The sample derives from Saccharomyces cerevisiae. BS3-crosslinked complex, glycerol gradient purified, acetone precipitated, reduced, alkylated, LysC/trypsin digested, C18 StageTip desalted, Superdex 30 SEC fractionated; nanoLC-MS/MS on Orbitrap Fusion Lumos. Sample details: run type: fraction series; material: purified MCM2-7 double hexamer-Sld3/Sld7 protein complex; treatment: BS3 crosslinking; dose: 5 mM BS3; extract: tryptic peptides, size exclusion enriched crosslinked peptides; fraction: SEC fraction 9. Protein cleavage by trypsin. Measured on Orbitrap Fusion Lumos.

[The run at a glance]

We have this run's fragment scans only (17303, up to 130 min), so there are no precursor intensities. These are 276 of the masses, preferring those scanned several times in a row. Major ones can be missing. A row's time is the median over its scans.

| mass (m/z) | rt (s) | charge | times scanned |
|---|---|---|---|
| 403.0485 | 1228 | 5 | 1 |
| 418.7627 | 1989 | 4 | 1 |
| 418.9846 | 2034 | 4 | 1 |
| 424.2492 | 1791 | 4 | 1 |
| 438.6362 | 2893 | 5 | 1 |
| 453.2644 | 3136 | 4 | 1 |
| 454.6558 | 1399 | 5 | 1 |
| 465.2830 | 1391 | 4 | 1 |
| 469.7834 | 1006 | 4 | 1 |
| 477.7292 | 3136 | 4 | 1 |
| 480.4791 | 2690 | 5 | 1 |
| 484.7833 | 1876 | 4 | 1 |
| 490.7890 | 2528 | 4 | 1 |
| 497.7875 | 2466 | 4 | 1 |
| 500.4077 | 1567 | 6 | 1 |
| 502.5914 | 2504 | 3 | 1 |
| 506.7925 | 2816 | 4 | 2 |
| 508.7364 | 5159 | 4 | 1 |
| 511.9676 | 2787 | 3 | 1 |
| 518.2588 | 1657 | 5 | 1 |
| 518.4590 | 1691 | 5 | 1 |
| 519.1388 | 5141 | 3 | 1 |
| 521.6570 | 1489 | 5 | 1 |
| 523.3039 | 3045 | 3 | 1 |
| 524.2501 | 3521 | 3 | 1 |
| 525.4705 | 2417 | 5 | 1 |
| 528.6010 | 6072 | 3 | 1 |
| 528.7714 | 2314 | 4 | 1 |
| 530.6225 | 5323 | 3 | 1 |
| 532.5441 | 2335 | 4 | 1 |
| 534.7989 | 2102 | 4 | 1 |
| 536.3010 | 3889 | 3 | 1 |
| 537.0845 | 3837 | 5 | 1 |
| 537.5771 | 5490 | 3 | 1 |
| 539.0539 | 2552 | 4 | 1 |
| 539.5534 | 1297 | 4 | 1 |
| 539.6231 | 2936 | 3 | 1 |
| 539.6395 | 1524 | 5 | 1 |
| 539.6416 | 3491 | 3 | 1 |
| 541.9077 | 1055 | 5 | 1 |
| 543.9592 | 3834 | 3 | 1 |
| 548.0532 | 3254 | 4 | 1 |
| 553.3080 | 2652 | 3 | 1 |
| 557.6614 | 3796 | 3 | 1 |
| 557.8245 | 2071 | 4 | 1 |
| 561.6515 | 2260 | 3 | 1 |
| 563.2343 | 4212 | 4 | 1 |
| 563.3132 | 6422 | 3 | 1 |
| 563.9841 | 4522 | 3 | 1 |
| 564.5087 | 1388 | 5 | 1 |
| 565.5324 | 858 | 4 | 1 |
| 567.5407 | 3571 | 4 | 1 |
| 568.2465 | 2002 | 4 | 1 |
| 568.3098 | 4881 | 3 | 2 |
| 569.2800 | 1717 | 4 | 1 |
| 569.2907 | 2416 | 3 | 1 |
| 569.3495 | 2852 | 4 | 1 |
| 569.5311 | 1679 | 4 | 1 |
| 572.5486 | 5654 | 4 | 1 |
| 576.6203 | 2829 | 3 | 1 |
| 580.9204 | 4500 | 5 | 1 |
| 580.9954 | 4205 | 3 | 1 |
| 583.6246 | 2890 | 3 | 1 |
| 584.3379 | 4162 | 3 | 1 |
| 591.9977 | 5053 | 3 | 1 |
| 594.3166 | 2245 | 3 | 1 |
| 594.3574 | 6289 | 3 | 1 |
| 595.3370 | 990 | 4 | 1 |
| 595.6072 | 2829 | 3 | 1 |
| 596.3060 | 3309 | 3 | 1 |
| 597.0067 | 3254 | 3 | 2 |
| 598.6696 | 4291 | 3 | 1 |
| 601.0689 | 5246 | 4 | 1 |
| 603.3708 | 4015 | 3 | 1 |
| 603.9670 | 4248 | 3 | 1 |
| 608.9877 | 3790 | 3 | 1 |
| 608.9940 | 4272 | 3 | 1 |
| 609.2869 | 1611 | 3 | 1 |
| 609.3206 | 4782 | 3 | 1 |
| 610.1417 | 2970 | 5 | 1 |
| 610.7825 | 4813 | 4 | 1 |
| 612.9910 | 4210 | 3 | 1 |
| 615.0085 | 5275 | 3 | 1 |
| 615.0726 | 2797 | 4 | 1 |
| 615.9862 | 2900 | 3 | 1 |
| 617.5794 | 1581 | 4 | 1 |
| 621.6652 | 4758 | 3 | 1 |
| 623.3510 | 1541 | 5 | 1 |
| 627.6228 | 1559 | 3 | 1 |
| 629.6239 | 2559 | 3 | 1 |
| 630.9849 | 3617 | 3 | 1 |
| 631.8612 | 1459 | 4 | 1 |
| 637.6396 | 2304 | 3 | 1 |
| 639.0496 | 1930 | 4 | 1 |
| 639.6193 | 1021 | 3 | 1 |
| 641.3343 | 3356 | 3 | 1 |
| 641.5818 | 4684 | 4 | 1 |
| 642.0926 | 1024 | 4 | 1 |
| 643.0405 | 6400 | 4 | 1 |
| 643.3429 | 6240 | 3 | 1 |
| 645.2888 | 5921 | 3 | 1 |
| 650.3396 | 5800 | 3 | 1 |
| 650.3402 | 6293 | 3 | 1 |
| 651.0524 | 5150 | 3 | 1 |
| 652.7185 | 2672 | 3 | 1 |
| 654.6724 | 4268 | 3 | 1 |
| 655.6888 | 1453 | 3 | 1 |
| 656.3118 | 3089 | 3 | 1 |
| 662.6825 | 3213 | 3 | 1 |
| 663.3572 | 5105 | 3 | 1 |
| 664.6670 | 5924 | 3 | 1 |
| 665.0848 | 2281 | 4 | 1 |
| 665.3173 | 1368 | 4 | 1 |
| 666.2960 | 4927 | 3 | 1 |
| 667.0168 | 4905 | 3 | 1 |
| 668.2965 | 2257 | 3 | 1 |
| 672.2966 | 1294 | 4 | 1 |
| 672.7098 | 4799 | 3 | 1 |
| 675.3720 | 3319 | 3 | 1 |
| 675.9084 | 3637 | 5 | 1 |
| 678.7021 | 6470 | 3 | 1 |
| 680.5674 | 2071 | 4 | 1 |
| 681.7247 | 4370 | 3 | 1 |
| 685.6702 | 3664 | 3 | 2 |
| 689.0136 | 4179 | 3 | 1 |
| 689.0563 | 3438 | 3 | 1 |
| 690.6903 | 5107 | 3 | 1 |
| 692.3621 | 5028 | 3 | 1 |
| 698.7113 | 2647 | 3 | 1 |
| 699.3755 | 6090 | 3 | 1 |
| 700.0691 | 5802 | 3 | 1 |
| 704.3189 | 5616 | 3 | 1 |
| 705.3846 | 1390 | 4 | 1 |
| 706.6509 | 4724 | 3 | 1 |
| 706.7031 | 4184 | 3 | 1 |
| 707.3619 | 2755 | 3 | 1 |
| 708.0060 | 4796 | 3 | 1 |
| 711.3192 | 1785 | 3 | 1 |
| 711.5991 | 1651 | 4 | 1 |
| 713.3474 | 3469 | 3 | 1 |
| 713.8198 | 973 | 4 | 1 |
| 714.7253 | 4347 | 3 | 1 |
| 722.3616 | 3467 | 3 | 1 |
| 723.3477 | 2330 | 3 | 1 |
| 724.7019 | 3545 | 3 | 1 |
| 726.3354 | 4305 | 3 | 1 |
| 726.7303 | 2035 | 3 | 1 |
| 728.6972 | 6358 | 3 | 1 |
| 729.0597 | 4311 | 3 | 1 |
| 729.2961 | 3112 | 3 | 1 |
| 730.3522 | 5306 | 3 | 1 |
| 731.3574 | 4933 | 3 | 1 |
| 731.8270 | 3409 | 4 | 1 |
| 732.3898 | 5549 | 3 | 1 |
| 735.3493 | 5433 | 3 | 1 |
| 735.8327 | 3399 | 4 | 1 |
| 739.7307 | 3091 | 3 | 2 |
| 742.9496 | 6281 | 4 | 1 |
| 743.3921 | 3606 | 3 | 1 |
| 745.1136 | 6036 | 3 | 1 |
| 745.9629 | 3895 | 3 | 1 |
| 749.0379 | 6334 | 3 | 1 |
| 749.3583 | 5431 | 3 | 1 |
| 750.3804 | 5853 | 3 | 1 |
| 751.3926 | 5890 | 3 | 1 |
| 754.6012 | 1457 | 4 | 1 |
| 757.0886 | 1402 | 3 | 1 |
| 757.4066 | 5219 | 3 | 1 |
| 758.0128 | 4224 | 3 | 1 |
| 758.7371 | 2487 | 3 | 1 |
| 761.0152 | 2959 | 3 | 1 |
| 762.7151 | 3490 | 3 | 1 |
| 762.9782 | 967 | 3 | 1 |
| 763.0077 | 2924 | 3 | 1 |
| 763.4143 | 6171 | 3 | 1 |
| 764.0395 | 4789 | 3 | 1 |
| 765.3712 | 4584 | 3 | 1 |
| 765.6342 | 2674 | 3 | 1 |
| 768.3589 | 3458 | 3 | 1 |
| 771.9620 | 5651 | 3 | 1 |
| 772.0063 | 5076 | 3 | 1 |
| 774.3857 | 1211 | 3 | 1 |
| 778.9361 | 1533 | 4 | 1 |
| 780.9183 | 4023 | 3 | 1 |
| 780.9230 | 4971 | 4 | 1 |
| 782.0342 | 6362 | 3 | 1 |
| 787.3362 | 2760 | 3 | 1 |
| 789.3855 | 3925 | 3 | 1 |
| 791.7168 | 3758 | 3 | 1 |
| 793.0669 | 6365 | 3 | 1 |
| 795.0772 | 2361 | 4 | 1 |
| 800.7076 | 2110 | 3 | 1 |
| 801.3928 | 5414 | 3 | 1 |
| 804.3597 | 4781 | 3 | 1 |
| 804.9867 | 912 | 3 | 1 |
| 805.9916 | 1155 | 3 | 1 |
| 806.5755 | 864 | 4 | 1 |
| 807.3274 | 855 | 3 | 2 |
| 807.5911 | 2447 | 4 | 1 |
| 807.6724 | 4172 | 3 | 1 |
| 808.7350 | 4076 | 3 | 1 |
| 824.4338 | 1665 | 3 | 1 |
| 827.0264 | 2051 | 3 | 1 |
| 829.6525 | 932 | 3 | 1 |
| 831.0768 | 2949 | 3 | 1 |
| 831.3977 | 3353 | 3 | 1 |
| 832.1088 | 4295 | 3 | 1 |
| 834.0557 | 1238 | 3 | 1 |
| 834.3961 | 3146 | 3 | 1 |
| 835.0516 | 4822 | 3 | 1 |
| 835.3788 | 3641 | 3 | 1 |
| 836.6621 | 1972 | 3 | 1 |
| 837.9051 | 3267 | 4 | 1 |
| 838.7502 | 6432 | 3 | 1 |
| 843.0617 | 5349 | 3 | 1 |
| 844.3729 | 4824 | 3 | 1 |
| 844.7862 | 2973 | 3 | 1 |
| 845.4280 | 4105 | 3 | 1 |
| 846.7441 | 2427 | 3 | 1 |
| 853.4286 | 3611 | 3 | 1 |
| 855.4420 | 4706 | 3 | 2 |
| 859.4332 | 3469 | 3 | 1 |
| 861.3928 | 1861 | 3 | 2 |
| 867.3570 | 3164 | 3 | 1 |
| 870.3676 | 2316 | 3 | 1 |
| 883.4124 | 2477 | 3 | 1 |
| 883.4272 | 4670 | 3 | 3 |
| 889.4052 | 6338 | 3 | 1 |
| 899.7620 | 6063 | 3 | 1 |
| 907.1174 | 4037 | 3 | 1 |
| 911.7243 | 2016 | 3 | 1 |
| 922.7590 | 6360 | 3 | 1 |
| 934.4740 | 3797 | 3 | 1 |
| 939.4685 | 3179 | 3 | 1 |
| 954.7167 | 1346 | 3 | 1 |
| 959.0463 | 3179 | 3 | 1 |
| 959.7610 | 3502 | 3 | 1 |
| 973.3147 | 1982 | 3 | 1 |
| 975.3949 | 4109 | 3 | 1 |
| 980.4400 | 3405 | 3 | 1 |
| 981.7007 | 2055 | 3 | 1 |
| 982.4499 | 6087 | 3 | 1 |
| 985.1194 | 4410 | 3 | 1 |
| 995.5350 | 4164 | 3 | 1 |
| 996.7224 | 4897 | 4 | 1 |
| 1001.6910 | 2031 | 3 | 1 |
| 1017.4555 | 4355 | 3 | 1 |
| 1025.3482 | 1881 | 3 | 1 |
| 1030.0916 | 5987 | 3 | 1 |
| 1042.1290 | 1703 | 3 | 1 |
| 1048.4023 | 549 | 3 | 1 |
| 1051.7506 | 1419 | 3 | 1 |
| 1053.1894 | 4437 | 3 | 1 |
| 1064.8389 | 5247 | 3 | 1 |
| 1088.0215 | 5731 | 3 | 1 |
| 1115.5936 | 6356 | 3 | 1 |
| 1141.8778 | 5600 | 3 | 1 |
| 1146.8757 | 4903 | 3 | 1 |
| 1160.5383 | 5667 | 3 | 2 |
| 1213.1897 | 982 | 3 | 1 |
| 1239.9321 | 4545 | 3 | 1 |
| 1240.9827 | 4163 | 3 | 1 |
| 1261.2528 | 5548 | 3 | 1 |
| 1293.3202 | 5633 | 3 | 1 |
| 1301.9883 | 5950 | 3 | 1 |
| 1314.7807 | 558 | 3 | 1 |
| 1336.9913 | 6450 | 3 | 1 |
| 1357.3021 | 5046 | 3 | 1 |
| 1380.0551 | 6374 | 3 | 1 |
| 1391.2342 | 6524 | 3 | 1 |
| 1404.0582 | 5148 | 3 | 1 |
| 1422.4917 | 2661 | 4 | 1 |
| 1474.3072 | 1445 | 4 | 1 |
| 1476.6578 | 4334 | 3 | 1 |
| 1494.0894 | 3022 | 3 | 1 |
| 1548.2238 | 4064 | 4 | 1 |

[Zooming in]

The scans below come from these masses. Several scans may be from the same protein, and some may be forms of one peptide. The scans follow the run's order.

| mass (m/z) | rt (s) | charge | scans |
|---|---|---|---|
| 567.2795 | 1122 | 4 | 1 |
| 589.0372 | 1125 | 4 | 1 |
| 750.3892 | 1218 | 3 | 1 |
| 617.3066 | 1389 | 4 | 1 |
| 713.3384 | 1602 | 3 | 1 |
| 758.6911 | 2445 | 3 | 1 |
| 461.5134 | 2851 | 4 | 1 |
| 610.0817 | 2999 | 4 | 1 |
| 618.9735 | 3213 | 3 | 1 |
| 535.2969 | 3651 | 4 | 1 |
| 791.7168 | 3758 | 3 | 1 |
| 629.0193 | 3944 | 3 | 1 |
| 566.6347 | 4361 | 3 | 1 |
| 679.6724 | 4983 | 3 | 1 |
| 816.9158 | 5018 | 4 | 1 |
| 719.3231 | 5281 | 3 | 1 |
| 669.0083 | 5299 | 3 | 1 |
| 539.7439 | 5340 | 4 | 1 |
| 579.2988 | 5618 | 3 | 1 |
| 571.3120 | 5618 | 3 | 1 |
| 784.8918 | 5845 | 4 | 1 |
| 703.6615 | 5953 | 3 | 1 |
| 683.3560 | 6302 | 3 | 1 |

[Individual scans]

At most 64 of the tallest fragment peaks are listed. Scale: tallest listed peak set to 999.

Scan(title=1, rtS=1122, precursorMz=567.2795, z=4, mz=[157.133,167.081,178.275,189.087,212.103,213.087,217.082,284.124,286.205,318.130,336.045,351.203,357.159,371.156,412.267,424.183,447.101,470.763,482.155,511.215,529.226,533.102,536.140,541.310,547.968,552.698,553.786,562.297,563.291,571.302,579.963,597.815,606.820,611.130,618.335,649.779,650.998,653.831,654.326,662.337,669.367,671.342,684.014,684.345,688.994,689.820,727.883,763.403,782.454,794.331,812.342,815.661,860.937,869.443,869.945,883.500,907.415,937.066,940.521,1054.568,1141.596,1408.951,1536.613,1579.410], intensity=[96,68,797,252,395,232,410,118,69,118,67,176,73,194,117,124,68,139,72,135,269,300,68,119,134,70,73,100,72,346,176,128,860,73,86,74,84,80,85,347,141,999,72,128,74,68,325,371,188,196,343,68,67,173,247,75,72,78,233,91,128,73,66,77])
Identified fragments: 412.27 (y3 +HKK), 541.31 (y4 +E), 669.37 (y5 +Q), 782.45 (y6 +I), 883.50 (y7 +T), 940.52 (y8 +G), 470.76 (y8++), 1054.57 (y9 +N), 1141.60 (y10 +S), 571.30 (y10++), 606.82 (y11++ +A), 671.34 (y12++ +E), 727.88 (y13++ +I), 763.40 (y14++ +A), 869.44 (y16++ +PD), 579.96 (y16+++), 684.01 (y19+++ +TPN), 217.08 (b2 +SE), 318.13 (b3 +T), 529.23 (b5 +PN), 812.34 (b8 +PDA), 562.30 (y10-H2O++), 597.82 (y11-H2O++), 662.34 (y12-H2O++), 860.94 (y16-NH3++), 511.22 (b5-H2O), 794.33 (b8-H2O), 907.42 (b9-H2O), 189.09 (a2), 212.10 (internal PN), 213.09 (internal PD), 284.12 (internal PDA), 424.18 (internal PNPD), 684.35 (y19+++ 13C), 869.95 (y16++ 13C)
Candidate: SETPNPDAIEASNGTIQEHKK
Conf.: almost certain, 99%
Also possible: nothing close

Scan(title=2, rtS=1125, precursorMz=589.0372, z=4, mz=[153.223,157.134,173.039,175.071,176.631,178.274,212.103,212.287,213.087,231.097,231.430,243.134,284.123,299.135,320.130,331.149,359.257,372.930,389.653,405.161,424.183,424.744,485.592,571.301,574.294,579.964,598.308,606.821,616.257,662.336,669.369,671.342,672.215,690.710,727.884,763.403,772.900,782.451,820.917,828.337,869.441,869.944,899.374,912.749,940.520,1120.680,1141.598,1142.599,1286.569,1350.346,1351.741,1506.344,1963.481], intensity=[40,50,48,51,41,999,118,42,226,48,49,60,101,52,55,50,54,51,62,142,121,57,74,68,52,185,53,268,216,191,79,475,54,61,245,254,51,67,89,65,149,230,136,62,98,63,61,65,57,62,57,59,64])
Relative to scan 1, this peptide measures about 87.03 Da heavier. The peaks in common include scan 1's y10, y10++, y11++, y12++, y13++, y14++, y16++ and y16+++. Moved by the same mass: that scan's b3 to 405.16 (b4 here), b5 to 616.26 (b6 here), b8 to 899.37 (b9 here).
Identified fragments: 669.37 (y5), 782.45 (y6 +I), 940.52 (y8 +GT), 1141.60 (y10 +SN), 571.30 (y10++), 606.82 (y11++ +A), 671.34 (y12++ +E), 727.88 (y13++ +I), 485.59 (y13+++), 763.40 (y14++ +A), 820.92 (y15++ +D), 869.44 (y16++ +P), 579.96 (y16+++), 175.07 (b2 +SS), 405.16 (b4 +ET), 616.26 (b6 +PN), 828.34 (b8 +PD), 899.37 (b9 +A), 598.31 (y11-NH3++), 662.34 (y12-H2O++), 212.10 (internal PN), 213.09 (internal PD), 231.10 (internal ET), 243.13 (internal IE), 284.12 (internal PDA), 424.18 (internal PNPD), 869.94 (y16++ 13C), 1142.60 (y10 13C)
Candidate: SSETPNPDAIEASNGTIQEHKK
Conf.: almost certain, 99%
Also possible: nothing close

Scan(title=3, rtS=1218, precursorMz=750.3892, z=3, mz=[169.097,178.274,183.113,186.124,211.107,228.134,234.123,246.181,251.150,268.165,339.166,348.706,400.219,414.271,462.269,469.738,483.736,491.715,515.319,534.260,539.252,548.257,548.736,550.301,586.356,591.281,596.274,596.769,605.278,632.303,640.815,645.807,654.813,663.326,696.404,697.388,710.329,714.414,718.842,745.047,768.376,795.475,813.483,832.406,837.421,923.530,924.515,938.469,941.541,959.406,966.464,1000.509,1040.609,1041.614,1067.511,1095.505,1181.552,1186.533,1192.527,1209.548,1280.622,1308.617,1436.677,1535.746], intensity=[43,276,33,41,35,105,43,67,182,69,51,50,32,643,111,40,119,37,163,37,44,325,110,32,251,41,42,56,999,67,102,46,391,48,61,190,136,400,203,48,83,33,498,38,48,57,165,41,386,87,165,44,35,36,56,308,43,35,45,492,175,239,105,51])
Identified fragments: 246.18 (y2 +VK), 414.27 (y4 +PA), 515.32 (y5 +T), 586.36 (y6 +A), 714.41 (y7 +Q), 813.48 (y8 +V), 941.54 (y9 +Q), 1040.61 (y10 +V), 251.15 (b2 +LH), 837.42 (b7), 966.46 (b8 +E), 483.74 (b8++), 1095.51 (b9 +E), 548.26 (b9++), 1209.55 (b10 +N), 605.28 (b10++), 1308.62 (b11 +V), 654.81 (b11++), 1436.68 (b12 +Q), 718.84 (b12++), 1535.75 (b13 +V), 768.38 (b13++), 832.41 (b14++ +Q), 696.40 (y7-H2O), 697.39 (y7-NH3), 348.71 (y7-H2O++), 795.48 (y8-H2O), 923.53 (y9-H2O), 924.52 (y9-NH3), 462.27 (y9-H2O++), 539.25 (b9-H2O++), 1192.53 (b10-NH3), 596.27 (b10-H2O++), 596.77 (b10-NH3++), 645.81 (b11-H2O++), 710.33 (b12-NH3++), 938.47 (a8), 1067.51 (a9), 1181.55 (a10), 1280.62 (a11), 169.10 (internal PA), 228.13 (internal VQ), 268.17 (internal PAV), 400.22 (internal VQAT), 1041.61 (y10 13C)
Candidate: LHERVDSEENVQVQATPAVK
Conf.: almost certain, 99%
Also possible: nothing close

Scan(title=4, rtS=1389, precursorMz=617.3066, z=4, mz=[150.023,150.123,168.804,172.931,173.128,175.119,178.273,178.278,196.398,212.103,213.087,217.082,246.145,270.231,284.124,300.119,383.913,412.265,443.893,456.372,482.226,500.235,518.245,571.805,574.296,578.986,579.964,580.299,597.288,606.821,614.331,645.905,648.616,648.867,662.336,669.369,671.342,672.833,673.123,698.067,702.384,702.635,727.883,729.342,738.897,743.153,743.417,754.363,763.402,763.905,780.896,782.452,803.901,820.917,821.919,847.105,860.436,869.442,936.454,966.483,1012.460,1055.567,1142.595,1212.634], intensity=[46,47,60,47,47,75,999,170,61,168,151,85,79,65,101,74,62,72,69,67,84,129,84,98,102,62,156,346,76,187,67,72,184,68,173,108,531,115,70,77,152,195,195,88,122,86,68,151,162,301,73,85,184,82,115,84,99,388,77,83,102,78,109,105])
Compared with scan 2, the neutral mass is about 113.08 Da heavier. The peaks in common include that scan's y6, y11++, y12++, y13++, y14++, y15++, y16++ and y16+++. Moved by the same mass: scan 2's b4 to 518.25 (b5 here), b6 to 729.34 (b7 here), b9 to 1012.46 (b10 here).
Identified fragments: 412.27 (y3 +HKK), 669.37 (y5 +QE), 782.45 (y6 +I), 1212.63 (y11), 606.82 (y11++), 671.34 (y12++ +E), 727.88 (y13++ +I), 763.40 (y14++ +A), 820.92 (y15++ +D), 869.44 (y16++ +P), 579.96 (y16+++), 518.25 (b5), 729.34 (b7 +PN), 1012.46 (b10 +PDA), 662.34 (y12-H2O++), 860.44 (y16-H2O++), 966.48 (y18-NH3++), 500.24 (b5-H2O), 597.29 (b6-H2O), 173.13 (a2), 284.12 (internal PDA)
Candidate: LSSETPNPDAIEASNGTIQEHKK
Conf.: highly likely, 90%
Also possible: nothing close

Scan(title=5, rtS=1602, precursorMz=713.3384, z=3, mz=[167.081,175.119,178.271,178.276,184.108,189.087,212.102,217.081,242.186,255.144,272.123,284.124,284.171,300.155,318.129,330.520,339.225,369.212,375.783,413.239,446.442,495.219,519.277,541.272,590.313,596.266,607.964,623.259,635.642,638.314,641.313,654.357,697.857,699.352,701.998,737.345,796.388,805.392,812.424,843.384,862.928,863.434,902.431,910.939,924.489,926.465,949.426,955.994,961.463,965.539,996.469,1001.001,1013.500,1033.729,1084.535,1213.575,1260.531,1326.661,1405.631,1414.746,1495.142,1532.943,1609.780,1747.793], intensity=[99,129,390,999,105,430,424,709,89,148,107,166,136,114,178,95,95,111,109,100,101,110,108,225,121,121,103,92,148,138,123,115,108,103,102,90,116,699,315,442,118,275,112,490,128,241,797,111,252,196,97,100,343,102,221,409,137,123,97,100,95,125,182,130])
Relative to scan 1, this peptide measures about 128.10 Da lighter. The peaks in common include scan 1's b2 and b3. Moved by the same mass: scan 1's y3 to 284.17 (y2 here), y5 to 541.27 (y4 here), y6 to 654.36 (y5 here), y8 to 812.42 (y7 here), y9 to 926.47 (y8 here).
Identified fragments: 284.17 (y2 +HK), 541.27 (y4 +QE), 654.36 (y5 +I), 812.42 (y7 +GT), 926.47 (y8 +N), 1013.50 (y9 +S), 1084.54 (y10 +A), 1213.58 (y11 +E), 1326.66 (y12 +I), 699.35 (y13++ +A), 1609.78 (y15 +PD), 805.39 (y15++), 910.94 (y17++ +PN), 961.46 (y18++ +T), 641.31 (y18+++), 217.08 (b2 +SE), 318.13 (b3 +T), 796.39 (y15-H2O++), 902.43 (y17-NH3++), 189.09 (a2), 184.11 (internal PN-CO), 212.10 (internal PN), 284.12 (internal PDA), 300.16 (internal DAI), 495.22 (internal PNPDA)
Candidate: SETPNPDAIEASNGTIQEHK
Conf.: almost certain, 99%
Also possible: nothing close

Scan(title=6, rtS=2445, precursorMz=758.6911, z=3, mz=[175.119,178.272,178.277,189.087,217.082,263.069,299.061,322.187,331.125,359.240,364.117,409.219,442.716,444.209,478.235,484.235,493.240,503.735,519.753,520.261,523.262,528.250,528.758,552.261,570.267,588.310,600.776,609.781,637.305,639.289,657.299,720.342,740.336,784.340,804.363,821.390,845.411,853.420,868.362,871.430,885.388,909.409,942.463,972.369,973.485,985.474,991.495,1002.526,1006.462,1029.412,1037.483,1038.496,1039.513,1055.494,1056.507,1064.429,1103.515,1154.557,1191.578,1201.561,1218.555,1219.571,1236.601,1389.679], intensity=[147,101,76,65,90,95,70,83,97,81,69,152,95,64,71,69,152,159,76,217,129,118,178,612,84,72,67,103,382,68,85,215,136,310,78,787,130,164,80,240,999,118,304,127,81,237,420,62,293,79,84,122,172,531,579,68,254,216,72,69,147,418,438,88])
Identified fragments: 175.12 (y1 +R), 322.19 (y2 +F), 409.22 (y3 +S), 523.26 (y4 +N), 637.31 (y5 +N), 784.34 (y6 +M[Oxidation]), 885.39 (y7 +T), 1055.49 (y8 +K[Acetyl]), 528.25 (y8++), 1218.56 (y9 +Y), 609.78 (y9++), 570.27 (b5), 657.30 (b6 +S), 871.43 (b8 +TI), 985.47 (b9 +N), 493.24 (b9++), 1056.51 (b10 +A), 528.76 (b10++), 1219.57 (b11 +Y), 1389.68 (b12 +K[Acetyl]), 720.34 (y6-CH4SO), 821.39 (y7-CH4SO), 868.36 (y7-NH3), 991.50 (y8-CH4SO), 1037.48 (y8-H2O), 1154.56 (y9-CH4SO), 600.78 (y9-H2O++), 552.26 (b5-H2O), 639.29 (b6-H2O), 740.34 (b7-H2O), 853.42 (b8-H2O), 484.24 (b9-H2O++), 519.75 (b10-H2O++), 1201.56 (b11-H2O), 1191.58 (a11), 189.09 (internal ST)
Candidate: TPFSHSTINAYK[Acetyl]TM[Oxidation]NNSFR
Conf.: highly likely, 90%
Also possible: nothing close

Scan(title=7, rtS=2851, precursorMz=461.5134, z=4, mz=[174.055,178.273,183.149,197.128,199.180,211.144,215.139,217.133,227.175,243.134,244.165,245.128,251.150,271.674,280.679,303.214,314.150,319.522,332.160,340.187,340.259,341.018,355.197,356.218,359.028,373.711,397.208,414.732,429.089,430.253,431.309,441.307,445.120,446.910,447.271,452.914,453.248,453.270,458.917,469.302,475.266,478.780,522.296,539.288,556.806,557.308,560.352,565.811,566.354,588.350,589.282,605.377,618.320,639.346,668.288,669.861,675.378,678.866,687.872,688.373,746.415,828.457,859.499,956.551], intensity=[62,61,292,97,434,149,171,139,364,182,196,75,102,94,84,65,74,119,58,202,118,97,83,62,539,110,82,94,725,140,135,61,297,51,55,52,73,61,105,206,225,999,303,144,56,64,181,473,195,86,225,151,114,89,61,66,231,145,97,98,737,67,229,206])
Identified fragments: 303.21 (y2 +RK), 431.31 (y3 +K), 560.35 (y4 +E), 280.68 (y4++), 675.38 (y5 +D), 746.42 (y6 +A), 373.71 (y6++), 859.50 (y7 +I), 430.25 (y7++), 956.55 (y8 +P), 478.78 (y8++), 319.52 (y8+++), 522.30 (y9++ +S), 565.81 (y10++ +S), 639.35 (y11++ +F), 687.87 (y12++ +P), 458.92 (y12+++), 227.18 (b2 +LL), 340.26 (b3 +L), 469.30 (b4 +E), 566.35 (b5 +P), 271.67 (y4-H2O++), 556.81 (y10-H2O++), 678.87 (y12-H2O++), 199.18 (a2), 441.31 (a4), 183.15 (internal PI-CO), 211.14 (internal PI), 215.14 (internal LE-CO), 217.13 (internal PF-CO), 243.13 (internal LE), 245.13 (internal PF), 314.15 (internal PFS-H2O), 332.16 (internal PFS), 340.19 (internal LEP), 356.22 (internal LLE), 397.21 (internal PIAD), 453.27 (internal LLEP), 557.31 (y10-H2O++ 13C), 688.37 (y12++ 13C)
Candidate: LLLEPFSSPIADEKRK
Conf.: almost certain, 99%
Also possible: nothing close

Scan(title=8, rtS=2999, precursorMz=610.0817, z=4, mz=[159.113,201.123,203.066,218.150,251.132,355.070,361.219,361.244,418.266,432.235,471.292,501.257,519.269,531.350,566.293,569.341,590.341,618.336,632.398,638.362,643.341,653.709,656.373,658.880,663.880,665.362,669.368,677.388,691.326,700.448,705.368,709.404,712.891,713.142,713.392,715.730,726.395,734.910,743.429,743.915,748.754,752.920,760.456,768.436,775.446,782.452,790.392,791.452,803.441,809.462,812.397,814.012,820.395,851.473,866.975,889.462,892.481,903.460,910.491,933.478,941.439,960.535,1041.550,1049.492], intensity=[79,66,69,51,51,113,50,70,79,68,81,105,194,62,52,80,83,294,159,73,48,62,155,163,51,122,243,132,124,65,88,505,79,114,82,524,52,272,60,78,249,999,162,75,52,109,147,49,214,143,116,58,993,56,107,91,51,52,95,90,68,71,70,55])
Identified fragments: 361.24 (y3 +TLK), 960.54 (y9), 658.88 (y12++ +TRV), 709.40 (y13++ +T), 752.92 (y14++ +S), 809.46 (y15++ +L), 866.98 (y16++ +D), 910.49 (y17++ +S), 669.37 (y19+++ +SV), 432.24 (b3 +RQF), 519.27 (b4 +S), 618.34 (b5 +V), 705.37 (b6 +S), 820.40 (b7 +D), 933.48 (b8 +L), 743.92 (y14-H2O++), 501.26 (b4-H2O), 251.13 (b4-H2O++), 590.34 (a5), 201.12 (internal LS), 203.07 (internal SD)
Candidate: RQFSVSDLSTTRVPNSSTITLK
Conf.: highly likely, 90%
Also possible: nothing close
Probably mixed in: SVLHEVM[Oxidation]EQQTISIAK [z=3] - 218.15 (y2), 418.27 (y4), 531.35 (y5), 566.29 (b5), 632.40 (y6), 665.36 (b6), 760.46 (y7), 812.40 (b7), 941.44 (b8)

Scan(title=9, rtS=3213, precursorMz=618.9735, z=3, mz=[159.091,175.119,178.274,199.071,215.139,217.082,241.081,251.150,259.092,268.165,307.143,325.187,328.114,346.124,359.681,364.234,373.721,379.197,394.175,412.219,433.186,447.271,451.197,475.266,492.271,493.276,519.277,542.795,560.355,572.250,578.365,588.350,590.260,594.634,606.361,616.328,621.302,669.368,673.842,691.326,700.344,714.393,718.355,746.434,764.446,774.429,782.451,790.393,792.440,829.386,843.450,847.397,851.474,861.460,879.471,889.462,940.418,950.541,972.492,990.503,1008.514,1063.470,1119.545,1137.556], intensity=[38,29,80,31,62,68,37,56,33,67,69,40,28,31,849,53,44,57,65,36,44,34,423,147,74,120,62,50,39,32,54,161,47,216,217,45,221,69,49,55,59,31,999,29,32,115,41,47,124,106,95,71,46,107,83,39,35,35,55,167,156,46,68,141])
Identified fragments: 307.14 (y2 +C[Carbamidomethyl]K), 394.18 (y3 +S), 451.20 (y4 +G), 621.30 (y5 +K[Acetyl]), 718.36 (y6 +P), 359.68 (y6++), 847.40 (y7 +E), 1063.47 (y9 +SE), 493.28 (b4), 606.36 (b5 +L), 792.44 (b6 +W), 879.47 (b7 +S), 1008.51 (b8 +E), 1137.56 (b9 +E), 433.19 (y4-H2O), 700.34 (y6-H2O), 829.39 (y7-H2O), 475.27 (b4-H2O), 588.35 (b5-H2O), 774.43 (b6-H2O), 861.46 (b7-H2O), 990.50 (b8-H2O), 1119.55 (b9-H2O), 215.14 (a2), 578.37 (a5), 764.45 (a6), 851.47 (a7), 199.07 (internal SE-H2O), 217.08 (internal SE), 241.08 (internal EE-H2O), 251.15 (internal LH), 259.09 (internal EE), 268.17 (internal PK[Acetyl]), 325.19 (internal PK[Acetyl]G), 328.11 (internal SEE-H2O), 346.12 (internal SEE), 364.23 (internal LLH), 412.22 (internal PK[Acetyl]GS), 572.25 (internal PK[Acetyl]GSC[Carbamidomethyl]), 159.09 (imm W)
Candidate: ELLHLWSEEPK[Acetyl]GSC[Carbamidomethyl]K
Conf.: highly likely, 90%
Also possible: nothing close

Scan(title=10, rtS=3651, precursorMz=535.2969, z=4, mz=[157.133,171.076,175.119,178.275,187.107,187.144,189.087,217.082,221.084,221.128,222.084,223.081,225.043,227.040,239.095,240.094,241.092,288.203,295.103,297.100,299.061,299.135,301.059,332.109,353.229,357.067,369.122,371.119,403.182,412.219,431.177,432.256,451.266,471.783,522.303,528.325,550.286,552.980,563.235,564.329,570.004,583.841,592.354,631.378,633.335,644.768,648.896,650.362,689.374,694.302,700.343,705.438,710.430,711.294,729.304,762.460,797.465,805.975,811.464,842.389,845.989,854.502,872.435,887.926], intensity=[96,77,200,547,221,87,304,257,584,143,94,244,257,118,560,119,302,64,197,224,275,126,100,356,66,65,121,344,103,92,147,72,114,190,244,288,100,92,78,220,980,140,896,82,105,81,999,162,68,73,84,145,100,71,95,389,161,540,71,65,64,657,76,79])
Identified fragments: 175.12 (y1 +R), 471.78 (y7++), 528.33 (y8++ +L), 592.35 (y9++ +Q), 648.90 (y10++ +L), 705.44 (y11++ +I), 762.46 (y12++ +N), 805.98 (y13++ +S), 854.50 (y14++ +P), 570.00 (y14+++), 217.08 (b2 +SE), 332.11 (b3 +D), 431.18 (b4 +V), 729.30 (b7 +PSN), 842.39 (b8 +I), 583.84 (y9-NH3++), 797.47 (y13-NH3++), 845.99 (y14-NH3++), 711.29 (b7-H2O), 189.09 (a2), 403.18 (a4), 299.14 (internal PSN), 412.22 (internal PSNI)
Candidate: SEDVPSNILQLLQQKNRR
Conf.: almost certain, 99%
Also possible: nothing close

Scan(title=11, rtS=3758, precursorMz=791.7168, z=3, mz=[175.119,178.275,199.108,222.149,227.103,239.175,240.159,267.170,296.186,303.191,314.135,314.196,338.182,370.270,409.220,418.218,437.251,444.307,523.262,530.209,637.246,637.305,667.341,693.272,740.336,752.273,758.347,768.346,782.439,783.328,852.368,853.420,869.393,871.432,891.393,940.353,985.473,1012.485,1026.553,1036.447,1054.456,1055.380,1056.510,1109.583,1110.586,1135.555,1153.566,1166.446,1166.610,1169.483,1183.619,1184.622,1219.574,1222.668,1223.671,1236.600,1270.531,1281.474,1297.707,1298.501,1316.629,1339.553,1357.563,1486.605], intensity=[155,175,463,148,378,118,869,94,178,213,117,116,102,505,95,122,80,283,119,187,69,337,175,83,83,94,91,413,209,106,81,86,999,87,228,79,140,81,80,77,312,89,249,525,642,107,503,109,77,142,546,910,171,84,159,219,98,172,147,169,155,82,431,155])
Identified fragments: 175.12 (y1 +R), 199.11 (b2 +TP), 758.35 (b7), 871.43 (b8 +I), 985.47 (b9 +N), 1056.51 (b10 +A), 1219.57 (b11 +Y), 314.20 (y2-NH3), 740.34 (b7-H2O), 853.42 (b8-H2O)
Candidate: TPFSHSTINAYKTMN[Deamidated]NSFRR
Conf.: about even, 45%
Also possible: TPFSHSTINAYKTMNN[Deamidated]SFRR - about even, 40%

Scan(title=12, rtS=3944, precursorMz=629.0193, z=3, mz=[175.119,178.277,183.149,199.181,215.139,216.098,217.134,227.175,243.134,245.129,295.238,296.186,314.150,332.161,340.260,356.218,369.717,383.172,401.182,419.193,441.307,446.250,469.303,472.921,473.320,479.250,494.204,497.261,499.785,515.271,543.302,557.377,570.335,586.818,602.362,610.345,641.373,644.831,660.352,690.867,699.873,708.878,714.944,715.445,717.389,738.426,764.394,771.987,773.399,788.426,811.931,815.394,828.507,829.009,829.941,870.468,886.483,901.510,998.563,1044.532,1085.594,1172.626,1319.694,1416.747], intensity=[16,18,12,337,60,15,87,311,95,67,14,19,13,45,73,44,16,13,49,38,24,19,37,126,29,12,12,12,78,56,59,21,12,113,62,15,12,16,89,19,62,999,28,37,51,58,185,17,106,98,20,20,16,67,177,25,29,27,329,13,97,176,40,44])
Compared with scan 7, this peptide measures about 42.01 Da heavier. Shared peaks include that scan's b2, b3 and b4. Moved by the same mass: scan 7's y3 to 473.32, y4 to 602.36, y5 to 717.39, y6 to 788.43, y7 to 901.51.
Identified fragments: 473.32 (y3 +K[Acetyl]RK), 602.36 (y4 +E), 717.39 (y5 +D), 788.43 (y6 +A), 901.51 (y7 +I), 998.56 (y8 +P), 499.79 (y8++), 1085.59 (y9 +S), 543.30 (y9++), 1172.63 (y10 +S), 586.82 (y10++), 1319.69 (y11 +F), 660.35 (y11++), 1416.75 (y12 +P), 708.88 (y12++), 773.40 (y13++ +E), 829.94 (y14++ +L), 886.48 (y15++ +L), 227.18 (b2 +LL), 340.26 (b3 +L), 469.30 (b4 +E), 699.87 (y12-H2O++), 764.39 (y13-H2O++), 199.18 (a2), 441.31 (a4), 215.14 (internal LE-CO), 217.13 (internal PF-CO), 243.13 (internal LE), 245.13 (internal PF), 314.15 (internal PFS-H2O), 332.16 (internal PFS), 356.22 (internal LLE), 419.19 (internal PFSS)
Candidate: LLLEPFSSPIADEK[Acetyl]RK
Conf.: highly likely, 90%
Also possible: nothing close

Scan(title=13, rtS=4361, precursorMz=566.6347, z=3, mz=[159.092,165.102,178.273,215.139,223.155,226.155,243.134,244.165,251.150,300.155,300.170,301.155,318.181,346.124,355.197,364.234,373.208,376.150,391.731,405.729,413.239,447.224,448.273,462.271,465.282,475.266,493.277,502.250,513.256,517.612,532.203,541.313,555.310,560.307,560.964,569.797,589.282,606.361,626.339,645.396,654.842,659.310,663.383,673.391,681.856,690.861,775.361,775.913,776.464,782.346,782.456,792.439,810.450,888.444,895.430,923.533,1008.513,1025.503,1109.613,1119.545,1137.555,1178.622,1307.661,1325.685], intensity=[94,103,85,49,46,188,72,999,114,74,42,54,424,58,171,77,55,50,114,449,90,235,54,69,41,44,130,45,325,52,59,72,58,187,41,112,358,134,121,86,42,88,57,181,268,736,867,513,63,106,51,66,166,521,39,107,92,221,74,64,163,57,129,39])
Identified fragments: 244.17 (y2 +PK), 373.21 (y3 +E), 502.25 (y4 +E), 589.28 (y5 +S), 775.36 (y6 +W), 888.44 (y7 +L), 1025.50 (y8 +H), 513.26 (y8++), 569.80 (y9++ +L), 626.34 (y10++ +L), 690.86 (y11++ +E), 775.91 (y12++ +K[Acetyl]), 517.61 (y12+++), 318.18 (b2 +FK[Acetyl]), 447.22 (b3 +E), 560.31 (b4 +L), 673.39 (b5 +L), 810.45 (b6 +H), 405.73 (b6++), 923.53 (b7 +L), 462.27 (b7++), 1109.61 (b8 +W), 555.31 (b8++), 1325.69 (b10 +SE), 226.16 (y2-H2O), 355.20 (y3-H2O), 681.86 (y11-H2O++), 300.17 (b2-H2O), 301.16 (b2-NH3), 792.44 (b6-H2O), 645.40 (a5), 782.46 (a6), 560.96 (prec-NH3+++), 215.14 (internal EL-CO), 223.16 (internal LH-CO), 243.13 (internal EL), 251.15 (internal LH), 300.16 (internal K[Acetyl]E), 346.12 (internal SEE), 364.23 (internal LLH), 413.24 (internal K[Acetyl]EL), 493.28 (internal ELLH), 532.20 (internal WSEE), 159.09 (imm W)
Candidate: FK[Acetyl]ELLHLWSEEPK
Conf.: more likely than not, 65%
Also possible: [Acetyl]-FKELLHLWSEEPK - less likely, 20%

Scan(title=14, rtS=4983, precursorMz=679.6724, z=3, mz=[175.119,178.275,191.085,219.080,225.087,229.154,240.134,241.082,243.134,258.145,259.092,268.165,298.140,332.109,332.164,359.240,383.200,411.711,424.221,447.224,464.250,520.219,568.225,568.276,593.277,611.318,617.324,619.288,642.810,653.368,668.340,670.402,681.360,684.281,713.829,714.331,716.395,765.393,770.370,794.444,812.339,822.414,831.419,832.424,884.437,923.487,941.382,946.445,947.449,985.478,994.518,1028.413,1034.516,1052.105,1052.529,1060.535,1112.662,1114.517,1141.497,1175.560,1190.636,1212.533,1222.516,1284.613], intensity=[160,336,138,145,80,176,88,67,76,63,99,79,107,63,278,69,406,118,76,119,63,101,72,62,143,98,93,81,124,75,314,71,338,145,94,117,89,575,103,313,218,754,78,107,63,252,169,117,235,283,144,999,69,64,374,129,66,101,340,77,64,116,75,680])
Identified fragments: 464.25 (y3 +W[Dioxidation]VK), 611.32 (y4 +F), 668.34 (y5 +G), 765.39 (y6 +P), 383.20 (y6++), 822.41 (y7 +G), 411.71 (y7++), 985.48 (y8 +Y), 1114.52 (y9 +E), 258.15 (b2 +KE), 568.28 (b4 +YF), 681.36 (b5 +L), 794.44 (b6 +L), 923.49 (b7 +E), 1052.53 (b8 +E), 229.15 (y2-NH3), 447.22 (y3-NH3), 946.45 (y15-NH3++), 240.13 (b2-H2O), 1034.52 (b8-H2O), 653.37 (a5), 241.08 (internal EE-H2O), 243.13 (internal LE), 259.09 (internal EE), 424.22 (internal YFL), 520.22 (internal PGFW[Dioxidation]), 619.29 (internal PGFW[Dioxidation]V)
Candidate: KEYFLLEEYGPGFW[Dioxidation]VK
Conf.: highly likely, 90%
Also possible: nothing close

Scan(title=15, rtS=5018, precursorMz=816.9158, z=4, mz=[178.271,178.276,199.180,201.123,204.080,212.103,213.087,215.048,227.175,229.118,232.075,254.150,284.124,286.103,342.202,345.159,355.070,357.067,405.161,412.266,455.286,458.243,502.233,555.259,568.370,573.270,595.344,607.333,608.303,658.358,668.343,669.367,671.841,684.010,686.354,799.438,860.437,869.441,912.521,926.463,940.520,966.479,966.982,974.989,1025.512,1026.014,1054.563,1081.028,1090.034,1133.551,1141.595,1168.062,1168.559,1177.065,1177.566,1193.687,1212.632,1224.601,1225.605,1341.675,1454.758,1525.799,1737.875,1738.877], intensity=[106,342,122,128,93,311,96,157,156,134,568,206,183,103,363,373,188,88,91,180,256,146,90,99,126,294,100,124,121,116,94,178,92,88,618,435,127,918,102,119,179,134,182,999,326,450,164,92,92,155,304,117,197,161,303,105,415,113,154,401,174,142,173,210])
Compared with scan 4, the neutral mass is about 798.44 Da heavier. The peaks in common include that scan's y3, y5, y11 and y16++.
Identified fragments: 412.27 (y3 +HKK), 669.37 (y5 +QE), 940.52 (y8 +GTI), 1054.56 (y9 +N), 1141.60 (y10 +S), 1212.63 (y11 +A), 1341.68 (y12 +E), 1454.76 (y13 +I), 1525.80 (y14 +A), 1737.88 (y16 +PD), 869.44 (y16++), 926.46 (y17++ +N), 974.99 (y18++ +P), 1025.51 (y19++ +T), 684.01 (y19+++), 1090.03 (y20++ +E), 1133.55 (y21++ +S), 1177.07 (y22++ +S), 860.44 (y24+++ +LL), 232.08 (b2 +AC[Carbamidomethyl]), 345.16 (b3 +I), 458.24 (b4 +L), 573.27 (b5 +D), 686.35 (b6 +I), 799.44 (b7 +L), 912.52 (b8 +L), 966.48 (y18-NH3++), 1081.03 (y20-H2O++), 1168.06 (y22-H2O++), 1168.56 (y22-NH3++), 1224.60 (y23-H2O++), 555.26 (b5-H2O), 668.34 (b6-H2O), 204.08 (a2), 658.36 (a6), 199.18 (internal IL-CO), 201.12 (internal LS), 212.10 (internal PN), 213.09 (internal PD), 227.18 (internal IL), 229.12 (internal LD), 284.12 (internal PDA), 342.20 (internal ILD), 405.16 (internal SSET), 455.29 (internal ILDI), 502.23 (internal C[Carbamidomethyl]ILD), 608.30 (internal PNPDAI), 966.98 (y18-NH3++ 13C), 1026.01 (y19++ 13C), 1177.57 (y22++ 13C), 1738.88 (y16 13C)
Candidate: AC[Carbamidomethyl]ILDILLSSETPNPDAIEASNGTIQEHKK
Conf.: almost certain, 99%
Also possible: nothing close

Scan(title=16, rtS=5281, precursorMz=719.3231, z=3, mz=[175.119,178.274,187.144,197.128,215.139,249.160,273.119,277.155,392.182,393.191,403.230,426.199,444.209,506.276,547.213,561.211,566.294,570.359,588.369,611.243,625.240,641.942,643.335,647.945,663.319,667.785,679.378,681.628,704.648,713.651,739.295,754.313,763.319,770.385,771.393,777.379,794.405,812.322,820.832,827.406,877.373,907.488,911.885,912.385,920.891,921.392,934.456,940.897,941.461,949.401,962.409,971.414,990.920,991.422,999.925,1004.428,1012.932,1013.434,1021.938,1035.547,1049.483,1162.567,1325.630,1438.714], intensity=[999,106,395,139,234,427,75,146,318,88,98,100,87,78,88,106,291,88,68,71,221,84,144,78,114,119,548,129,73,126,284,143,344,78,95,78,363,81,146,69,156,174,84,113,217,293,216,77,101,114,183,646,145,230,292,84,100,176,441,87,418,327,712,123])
Identified fragments: 175.12 (y1 +R), 403.23 (y3 +LD), 566.29 (y4 +Y), 679.38 (y5 +L), 907.49 (y7 +LD), 1035.55 (y8 +Q), 763.32 (y11++ +YC[Carbamidomethyl]E[Cation:Ca]), 820.83 (y12++ +D), 877.37 (y13++ +L), 920.89 (y14++ +S), 971.41 (y15++ +T), 647.95 (y15+++), 1021.94 (y16++ +T), 681.63 (y16+++), 215.14 (b2 +IT), 273.12 (y2-NH3), 777.38 (y6-NH3), 754.31 (y11-H2O++), 812.32 (y12-NH3++), 911.89 (y14-H2O++), 912.39 (y14-NH3++), 962.41 (y15-H2O++), 1012.93 (y16-H2O++), 1013.43 (y16-NH3++), 197.13 (b2-H2O), 187.14 (a2), 713.65 (prec-NH3+++), 249.16 (internal LY-CO), 277.16 (internal LY), 392.18 (internal LDY), 921.39 (y14++ 13C)
Candidate: ITTSLDYC[Carbamidomethyl]EQLDLYLDR plus a calcium ion in place of two protons (+37.947 Da), site not determined
Conf.: highly likely, 90%
Also possible: nothing close

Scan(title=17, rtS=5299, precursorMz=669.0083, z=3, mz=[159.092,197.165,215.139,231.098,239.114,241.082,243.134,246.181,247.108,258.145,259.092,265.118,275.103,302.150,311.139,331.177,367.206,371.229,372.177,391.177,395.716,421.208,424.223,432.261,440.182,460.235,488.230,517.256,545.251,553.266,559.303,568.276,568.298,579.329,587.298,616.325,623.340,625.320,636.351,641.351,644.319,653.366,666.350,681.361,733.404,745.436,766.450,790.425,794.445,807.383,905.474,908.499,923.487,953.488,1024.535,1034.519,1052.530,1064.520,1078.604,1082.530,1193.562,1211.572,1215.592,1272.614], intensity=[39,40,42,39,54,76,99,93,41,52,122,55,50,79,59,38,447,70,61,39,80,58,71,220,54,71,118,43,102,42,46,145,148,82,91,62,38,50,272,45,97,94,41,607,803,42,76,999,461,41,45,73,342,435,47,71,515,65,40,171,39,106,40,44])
Against scan 14, this peptide measures about 31.99 Da lighter. Shared peaks include that scan's b2, b4, b5, b6, b7 and b8. Moved by the same mass, divided by the ion's charge: that scan's y3 to 432.26, y4 to 579.33, y5 to 636.35, y6 to 733.40, y6++ to 367.21.
Identified fragments: 246.18 (y2 +VK), 432.26 (y3 +W), 579.33 (y4 +F), 636.35 (y5 +G), 733.40 (y6 +P), 367.21 (y6++), 790.43 (y7 +G), 395.72 (y7++), 953.49 (y8 +Y), 1082.53 (y9 +E), 1211.57 (y10 +E), 258.15 (b2 +KE), 421.21 (b3 +Y), 568.28 (b4 +F), 681.36 (b5 +L), 794.45 (b6 +L), 923.49 (b7 +E), 1052.53 (b8 +E), 1215.59 (b9 +Y), 1272.61 (b10 +G), 1064.52 (y9-H2O), 1193.56 (y10-H2O), 905.47 (b7-H2O), 1034.52 (b8-H2O), 653.37 (a5), 766.45 (a6), 1024.54 (a8), 215.14 (internal LE-CO), 231.10 (internal EE-CO), 241.08 (internal EE-H2O), 243.13 (internal LE), 259.09 (internal EE), 302.15 (internal PGF), 311.14 (internal YF), 372.18 (internal LEE), 391.18 (internal GFW), 424.22 (internal YFL), 440.18 (internal EYF), 488.23 (internal PGFW), 553.27 (internal EYFL), 587.30 (internal PGFWV), 159.09 (imm W)
Candidate: KEYFLLEEYGPGFWVK
Conf.: almost certain, 99%
Also possible: nothing close

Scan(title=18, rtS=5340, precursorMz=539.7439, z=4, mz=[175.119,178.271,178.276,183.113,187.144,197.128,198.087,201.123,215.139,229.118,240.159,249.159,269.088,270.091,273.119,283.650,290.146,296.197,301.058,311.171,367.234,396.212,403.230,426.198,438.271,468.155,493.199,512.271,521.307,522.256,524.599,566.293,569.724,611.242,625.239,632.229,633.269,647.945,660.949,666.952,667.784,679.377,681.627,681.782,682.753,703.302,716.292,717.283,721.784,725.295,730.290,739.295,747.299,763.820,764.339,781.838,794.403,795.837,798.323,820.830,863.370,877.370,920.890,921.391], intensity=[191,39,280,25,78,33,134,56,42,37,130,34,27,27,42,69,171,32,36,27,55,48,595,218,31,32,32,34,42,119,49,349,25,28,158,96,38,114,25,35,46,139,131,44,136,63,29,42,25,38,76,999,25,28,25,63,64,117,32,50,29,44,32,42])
The same neutral mass as scan 16, at another charge. Shared peaks include that scan's b2, y1, y3, y4, y5, y12++, y13++ and y14++.
Identified fragments: 175.12 (y1 +R), 290.15 (y2 +D), 403.23 (y3 +L), 566.29 (y4 +Y), 283.65 (y4++), 679.38 (y5 +L), 681.78 (y10++), 820.83 (y12++ +DY), 877.37 (y13++ +L), 920.89 (y14++ +S), 215.14 (b2 +IT), 273.12 (y2-NH3), 197.13 (b2-H2O), 187.14 (a2), 921.39 (y14++ 13C)
Candidate: ITTSLDYC[Carbamidomethyl]EQLDLYLDR, carrying a calcium ion in place of two protons (+37.947 Da) at an undetermined site
Conf.: highly likely, 90%
Also possible: nothing close

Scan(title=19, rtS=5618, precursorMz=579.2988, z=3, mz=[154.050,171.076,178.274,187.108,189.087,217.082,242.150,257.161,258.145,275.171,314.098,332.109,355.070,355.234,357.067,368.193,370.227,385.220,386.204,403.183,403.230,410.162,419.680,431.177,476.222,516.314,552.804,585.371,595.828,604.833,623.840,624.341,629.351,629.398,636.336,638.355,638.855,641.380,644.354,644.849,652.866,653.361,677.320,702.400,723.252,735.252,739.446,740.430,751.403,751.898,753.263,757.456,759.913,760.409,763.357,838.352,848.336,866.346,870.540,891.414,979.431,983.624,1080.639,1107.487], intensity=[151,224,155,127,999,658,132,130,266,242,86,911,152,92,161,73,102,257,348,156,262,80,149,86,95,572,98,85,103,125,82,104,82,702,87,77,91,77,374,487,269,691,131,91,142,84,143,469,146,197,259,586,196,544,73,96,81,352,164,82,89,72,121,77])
Identified fragments: none made
Candidate: no peptide assigned

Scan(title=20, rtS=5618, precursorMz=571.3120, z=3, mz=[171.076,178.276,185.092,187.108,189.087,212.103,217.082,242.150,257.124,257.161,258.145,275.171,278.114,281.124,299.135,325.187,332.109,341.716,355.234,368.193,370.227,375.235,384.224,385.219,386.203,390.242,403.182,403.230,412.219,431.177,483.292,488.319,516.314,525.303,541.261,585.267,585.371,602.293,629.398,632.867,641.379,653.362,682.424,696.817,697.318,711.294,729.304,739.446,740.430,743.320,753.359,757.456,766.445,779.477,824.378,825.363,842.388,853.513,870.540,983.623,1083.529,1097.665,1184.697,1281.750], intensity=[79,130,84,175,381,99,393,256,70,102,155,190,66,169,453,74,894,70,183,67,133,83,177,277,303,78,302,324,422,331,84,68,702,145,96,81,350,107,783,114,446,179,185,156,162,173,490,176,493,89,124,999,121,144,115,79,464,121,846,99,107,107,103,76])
Against scan 10, this peptide measures about 426.24 Da lighter. The peaks in common include scan 10's b2, b3, b4, b7 and b8. Shifted by that mass, divided by the ion's charge: that scan's y14++ to 641.38 (y11++ here).
Identified fragments: 275.17 (y2 +QK), 403.23 (y3 +Q), 516.31 (y4 +L), 629.40 (y5 +L), 757.46 (y6 +Q), 870.54 (y7 +L), 983.62 (y8 +I), 1097.67 (y9 +N), 1184.70 (y10 +S), 1281.75 (y11 +P), 641.38 (y11++), 217.08 (b2 +SE), 332.11 (b3 +D), 431.18 (b4 +V), 729.30 (b7 +PSN), 842.39 (b8 +I), 1083.53 (b10 +LQ), 257.16 (y2-H2O), 258.15 (y2-NH3), 385.22 (y3-H2O), 386.20 (y3-NH3), 740.43 (y6-NH3), 853.51 (y7-NH3), 632.87 (y11-NH3++), 711.29 (b7-H2O), 824.38 (b8-H2O), 825.36 (b8-NH3), 189.09 (a2), 403.18 (a4), 185.09 (internal PS), 242.15 (internal LQ), 257.12 (internal QQ), 281.12 (internal PSN-H2O), 299.14 (internal PSN), 355.23 (internal ILQ), 412.22 (internal PSNI), 483.29 (internal QLLQ), 525.30 (internal PSNIL), 653.36 (internal PSNILQ)
Candidate: SEDVPSNILQLLQQK
Conf.: almost certain, 99%
Also possible: nothing close

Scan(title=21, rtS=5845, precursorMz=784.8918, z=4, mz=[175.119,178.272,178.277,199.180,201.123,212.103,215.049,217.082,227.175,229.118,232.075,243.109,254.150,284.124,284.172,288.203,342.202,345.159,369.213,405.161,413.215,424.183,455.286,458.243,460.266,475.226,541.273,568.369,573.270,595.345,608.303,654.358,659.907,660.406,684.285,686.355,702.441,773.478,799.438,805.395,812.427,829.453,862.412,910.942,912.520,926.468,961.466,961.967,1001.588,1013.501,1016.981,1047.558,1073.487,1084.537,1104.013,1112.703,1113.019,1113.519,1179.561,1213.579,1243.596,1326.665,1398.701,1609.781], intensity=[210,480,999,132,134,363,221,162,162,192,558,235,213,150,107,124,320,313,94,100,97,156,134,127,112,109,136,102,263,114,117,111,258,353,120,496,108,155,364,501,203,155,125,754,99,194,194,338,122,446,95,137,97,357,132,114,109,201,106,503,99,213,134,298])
Relative to scan 15, the neutral mass is about 128.10 Da lighter. The peaks in common include that scan's b2, b3, b4, b5, b6, b7 and b8. Moved by the same mass: scan 15's y3 to 284.17 (y2 here), y5 to 541.27 (y4 here), y8 to 812.43 (y7 here), y9 to 926.47 (y8 here), y10 to 1013.50 (y9 here).
Identified fragments: 284.17 (y2 +HK), 413.22 (y3 +E), 541.27 (y4 +Q), 654.36 (y5 +I), 812.43 (y7 +GT), 926.47 (y8 +N), 1013.50 (y9 +S), 1084.54 (y10 +A), 1213.58 (y11 +E), 1326.67 (y12 +I), 1609.78 (y15 +PDA), 805.40 (y15++), 862.41 (y16++ +N), 910.94 (y17++ +P), 961.47 (y18++ +T), 1113.02 (y21++ +SSE), 232.08 (b2 +AC[Carbamidomethyl]), 345.16 (b3 +I), 458.24 (b4 +L), 573.27 (b5 +D), 686.36 (b6 +I), 799.44 (b7 +L), 912.52 (b8 +L), 1016.98 (y19-H2O++), 1104.01 (y21-H2O++), 199.18 (internal IL-CO), 201.12 (internal LS), 212.10 (internal PN), 217.08 (internal SE), 227.18 (internal IL), 229.12 (internal LD), 284.12 (internal PDA), 342.20 (internal ILD), 405.16 (internal SSET), 424.18 (internal PNPD), 455.29 (internal ILDI), 608.30 (internal PNPDAI), 961.97 (y18++ 13C), 1113.52 (y21++ 13C)
Candidate: AC[Carbamidomethyl]ILDILLSSETPNPDAIEASNGTIQEHK
Conf.: almost certain, 99%
Also possible: nothing close

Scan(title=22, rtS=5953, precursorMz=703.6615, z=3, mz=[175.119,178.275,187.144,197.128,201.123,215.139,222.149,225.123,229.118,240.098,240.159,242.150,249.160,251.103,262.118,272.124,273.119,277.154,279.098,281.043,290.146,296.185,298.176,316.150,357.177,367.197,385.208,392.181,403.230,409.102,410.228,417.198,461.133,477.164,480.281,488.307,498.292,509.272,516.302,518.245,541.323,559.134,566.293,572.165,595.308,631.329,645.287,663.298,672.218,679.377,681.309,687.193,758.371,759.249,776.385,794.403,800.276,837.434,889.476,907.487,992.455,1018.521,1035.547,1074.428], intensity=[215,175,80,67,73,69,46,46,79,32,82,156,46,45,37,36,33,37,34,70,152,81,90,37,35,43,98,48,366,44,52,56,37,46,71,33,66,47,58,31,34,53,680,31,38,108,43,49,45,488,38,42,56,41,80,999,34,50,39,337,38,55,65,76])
Relative to scan 18, the neutral mass is about 46.98 Da lighter. Recurring here: scan 18's b2, y1, y2, y3, y4 and y5.
Identified fragments: 175.12 (y1 +R), 290.15 (y2 +D), 403.23 (y3 +L), 566.29 (y4 +Y), 679.38 (y5 +L), 907.49 (y7 +LD), 1035.55 (y8 +Q), 215.14 (b2 +IT), 516.30 (b5 +TSL), 631.33 (b6 +D), 1074.43 (b9 +YC[Trioxidation]E), 273.12 (y2-NH3), 889.48 (y7-H2O), 1018.52 (y8-NH3), 509.27 (y8-H2O++), 197.13 (b2-H2O), 298.18 (b3-H2O), 385.21 (b4-H2O), 498.29 (b5-H2O), 776.39 (b7-H2O), 187.14 (a2), 488.31 (a5), 201.12 (internal SL), 229.12 (internal LD), 242.15 (internal QL), 249.16 (internal LY-CO), 251.10 (internal DY-CO), 277.15 (internal LY), 279.10 (internal DY), 281.04 (internal C[Trioxidation]E), 316.15 (internal SLD), 357.18 (internal QLD), 392.18 (internal LDY), 409.10 (internal C[Trioxidation]EQ), 417.20 (internal TSLD), 559.13 (internal DYC[Trioxidation]E), 572.17 (internal YC[Trioxidation]EQ)
Candidate: ITTSLDYC[Trioxidation]EQLDLYLDR
Conf.: highly likely, 85%
Also possible: nothing close

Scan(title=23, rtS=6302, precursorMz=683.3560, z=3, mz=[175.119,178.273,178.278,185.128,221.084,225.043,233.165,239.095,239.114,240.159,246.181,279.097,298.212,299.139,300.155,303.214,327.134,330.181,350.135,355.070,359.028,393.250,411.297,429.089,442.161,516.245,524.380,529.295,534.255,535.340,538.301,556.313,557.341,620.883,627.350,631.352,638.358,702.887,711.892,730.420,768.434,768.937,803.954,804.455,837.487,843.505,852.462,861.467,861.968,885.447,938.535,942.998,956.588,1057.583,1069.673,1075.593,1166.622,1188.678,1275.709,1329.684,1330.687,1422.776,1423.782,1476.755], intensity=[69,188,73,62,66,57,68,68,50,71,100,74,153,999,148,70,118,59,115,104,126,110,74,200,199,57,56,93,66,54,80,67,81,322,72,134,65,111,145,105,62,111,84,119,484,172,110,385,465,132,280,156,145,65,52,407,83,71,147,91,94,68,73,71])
Identified fragments: 246.18 (y2 +VK), 393.25 (y3 +F), 556.31 (y4 +Y), 627.35 (y5 +A), 837.49 (y7 +PL), 938.54 (y8 +T), 1075.59 (y9 +H), 538.30 (y9++), 1188.68 (y10 +I), 1275.71 (y11 +S), 638.36 (y11++), 1422.78 (y12 +F), 711.89 (y12++), 768.43 (y13++ +L), 803.95 (y14++ +A), 861.47 (y15++ +D), 943.00 (y16++ +Y), 327.13 (b2 +YY), 442.16 (b3 +D), 1057.58 (y9-H2O), 529.30 (y9-H2O++), 702.89 (y12-H2O++), 852.46 (y15-H2O++), 299.14 (a2), 185.13 (internal AL), 239.11 (internal HT), 279.10 (internal YD), 300.16 (internal DAL), 350.14 (internal YDA), 768.94 (y13++ 13C), 804.46 (y14++ 13C), 861.97 (y15++ 13C), 1423.78 (y12 13C)
Candidate: YYDALFSIHTPLAYFVK
Conf.: almost certain, 99%
Also possible: nothing close

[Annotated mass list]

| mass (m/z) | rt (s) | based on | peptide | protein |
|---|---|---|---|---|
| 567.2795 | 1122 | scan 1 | SETPNPDAIEASNGTIQEHKK | SLD3 |
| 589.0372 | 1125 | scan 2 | SSETPNPDAIEASNGTIQEHKK | SLD3 |
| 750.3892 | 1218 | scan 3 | LHERVDSEENVQVQATPAVK | SLD3 |
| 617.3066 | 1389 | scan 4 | LSSETPNPDAIEASNGTIQEHKK | SLD3 |
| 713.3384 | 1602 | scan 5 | SETPNPDAIEASNGTIQEHK | SLD3 |
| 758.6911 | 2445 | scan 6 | TPFSHSTINAYK[Acetyl]TM[Oxidation]NNSFR | SLD3 |
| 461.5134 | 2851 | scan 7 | LLLEPFSSPIADEKRK | SLD3 |
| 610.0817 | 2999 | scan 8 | RQFSVSDLSTTRVPNSSTITLK | SLD3 |
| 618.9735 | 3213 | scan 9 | ELLHLWSEEPK[Acetyl]GSC[Carbamidomethyl]K | SLD3 |
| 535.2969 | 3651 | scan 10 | SEDVPSNILQLLQQKNRR | SLD3 |
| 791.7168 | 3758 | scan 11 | TPFSHSTINAYKTMN[Deamidated]NSFRR (uncertain) | SLD3 |
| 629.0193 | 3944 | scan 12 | LLLEPFSSPIADEK[Acetyl]RK | SLD3 |
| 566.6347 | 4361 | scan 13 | FK[Acetyl]ELLHLWSEEPK (site uncertain) | SLD3 |
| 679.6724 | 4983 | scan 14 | KEYFLLEEYGPGFW[Dioxidation]VK | SLD3 |
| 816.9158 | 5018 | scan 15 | AC[Carbamidomethyl]ILDILLSSETPNPDAIEASNGTIQEHKK | SLD3 |
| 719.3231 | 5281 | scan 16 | ITTSLDYC[Carbamidomethyl]EQLDLYLDR with a calcium ion in place of two protons (+37.947 Da); the site is not settled | SLD3 |
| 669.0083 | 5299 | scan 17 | KEYFLLEEYGPGFWVK | SLD3 |
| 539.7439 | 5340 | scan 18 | ITTSLDYC[Carbamidomethyl]EQLDLYLDR, carrying a calcium ion in place of two protons (+37.947 Da) at an undetermined site | SLD3 |
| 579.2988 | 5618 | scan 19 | unknown | - |
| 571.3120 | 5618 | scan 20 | SEDVPSNILQLLQQK | SLD3 |
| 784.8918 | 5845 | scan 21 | AC[Carbamidomethyl]ILDILLSSETPNPDAIEASNGTIQEHK | SLD3 |
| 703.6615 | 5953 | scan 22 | ITTSLDYC[Trioxidation]EQLDLYLDR | SLD3 |
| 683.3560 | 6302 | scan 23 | YYDALFSIHTPLAYFVK | SLD3 |

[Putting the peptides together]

- Scans 1, 2, 3, 4, 5, 6, 7, 8, 9, 10, 11, 12, 13, 14, 15, 16, 17, 18, 20, 21, 22 and 23: 18 peptides of DNA replication regulator SLD3 (SLD3, P53135). These scans cover residues 29-46, 57-72, 112-128, 165-181, 226-241, 333-379, 531-572 and 585-604 of its 668 residues.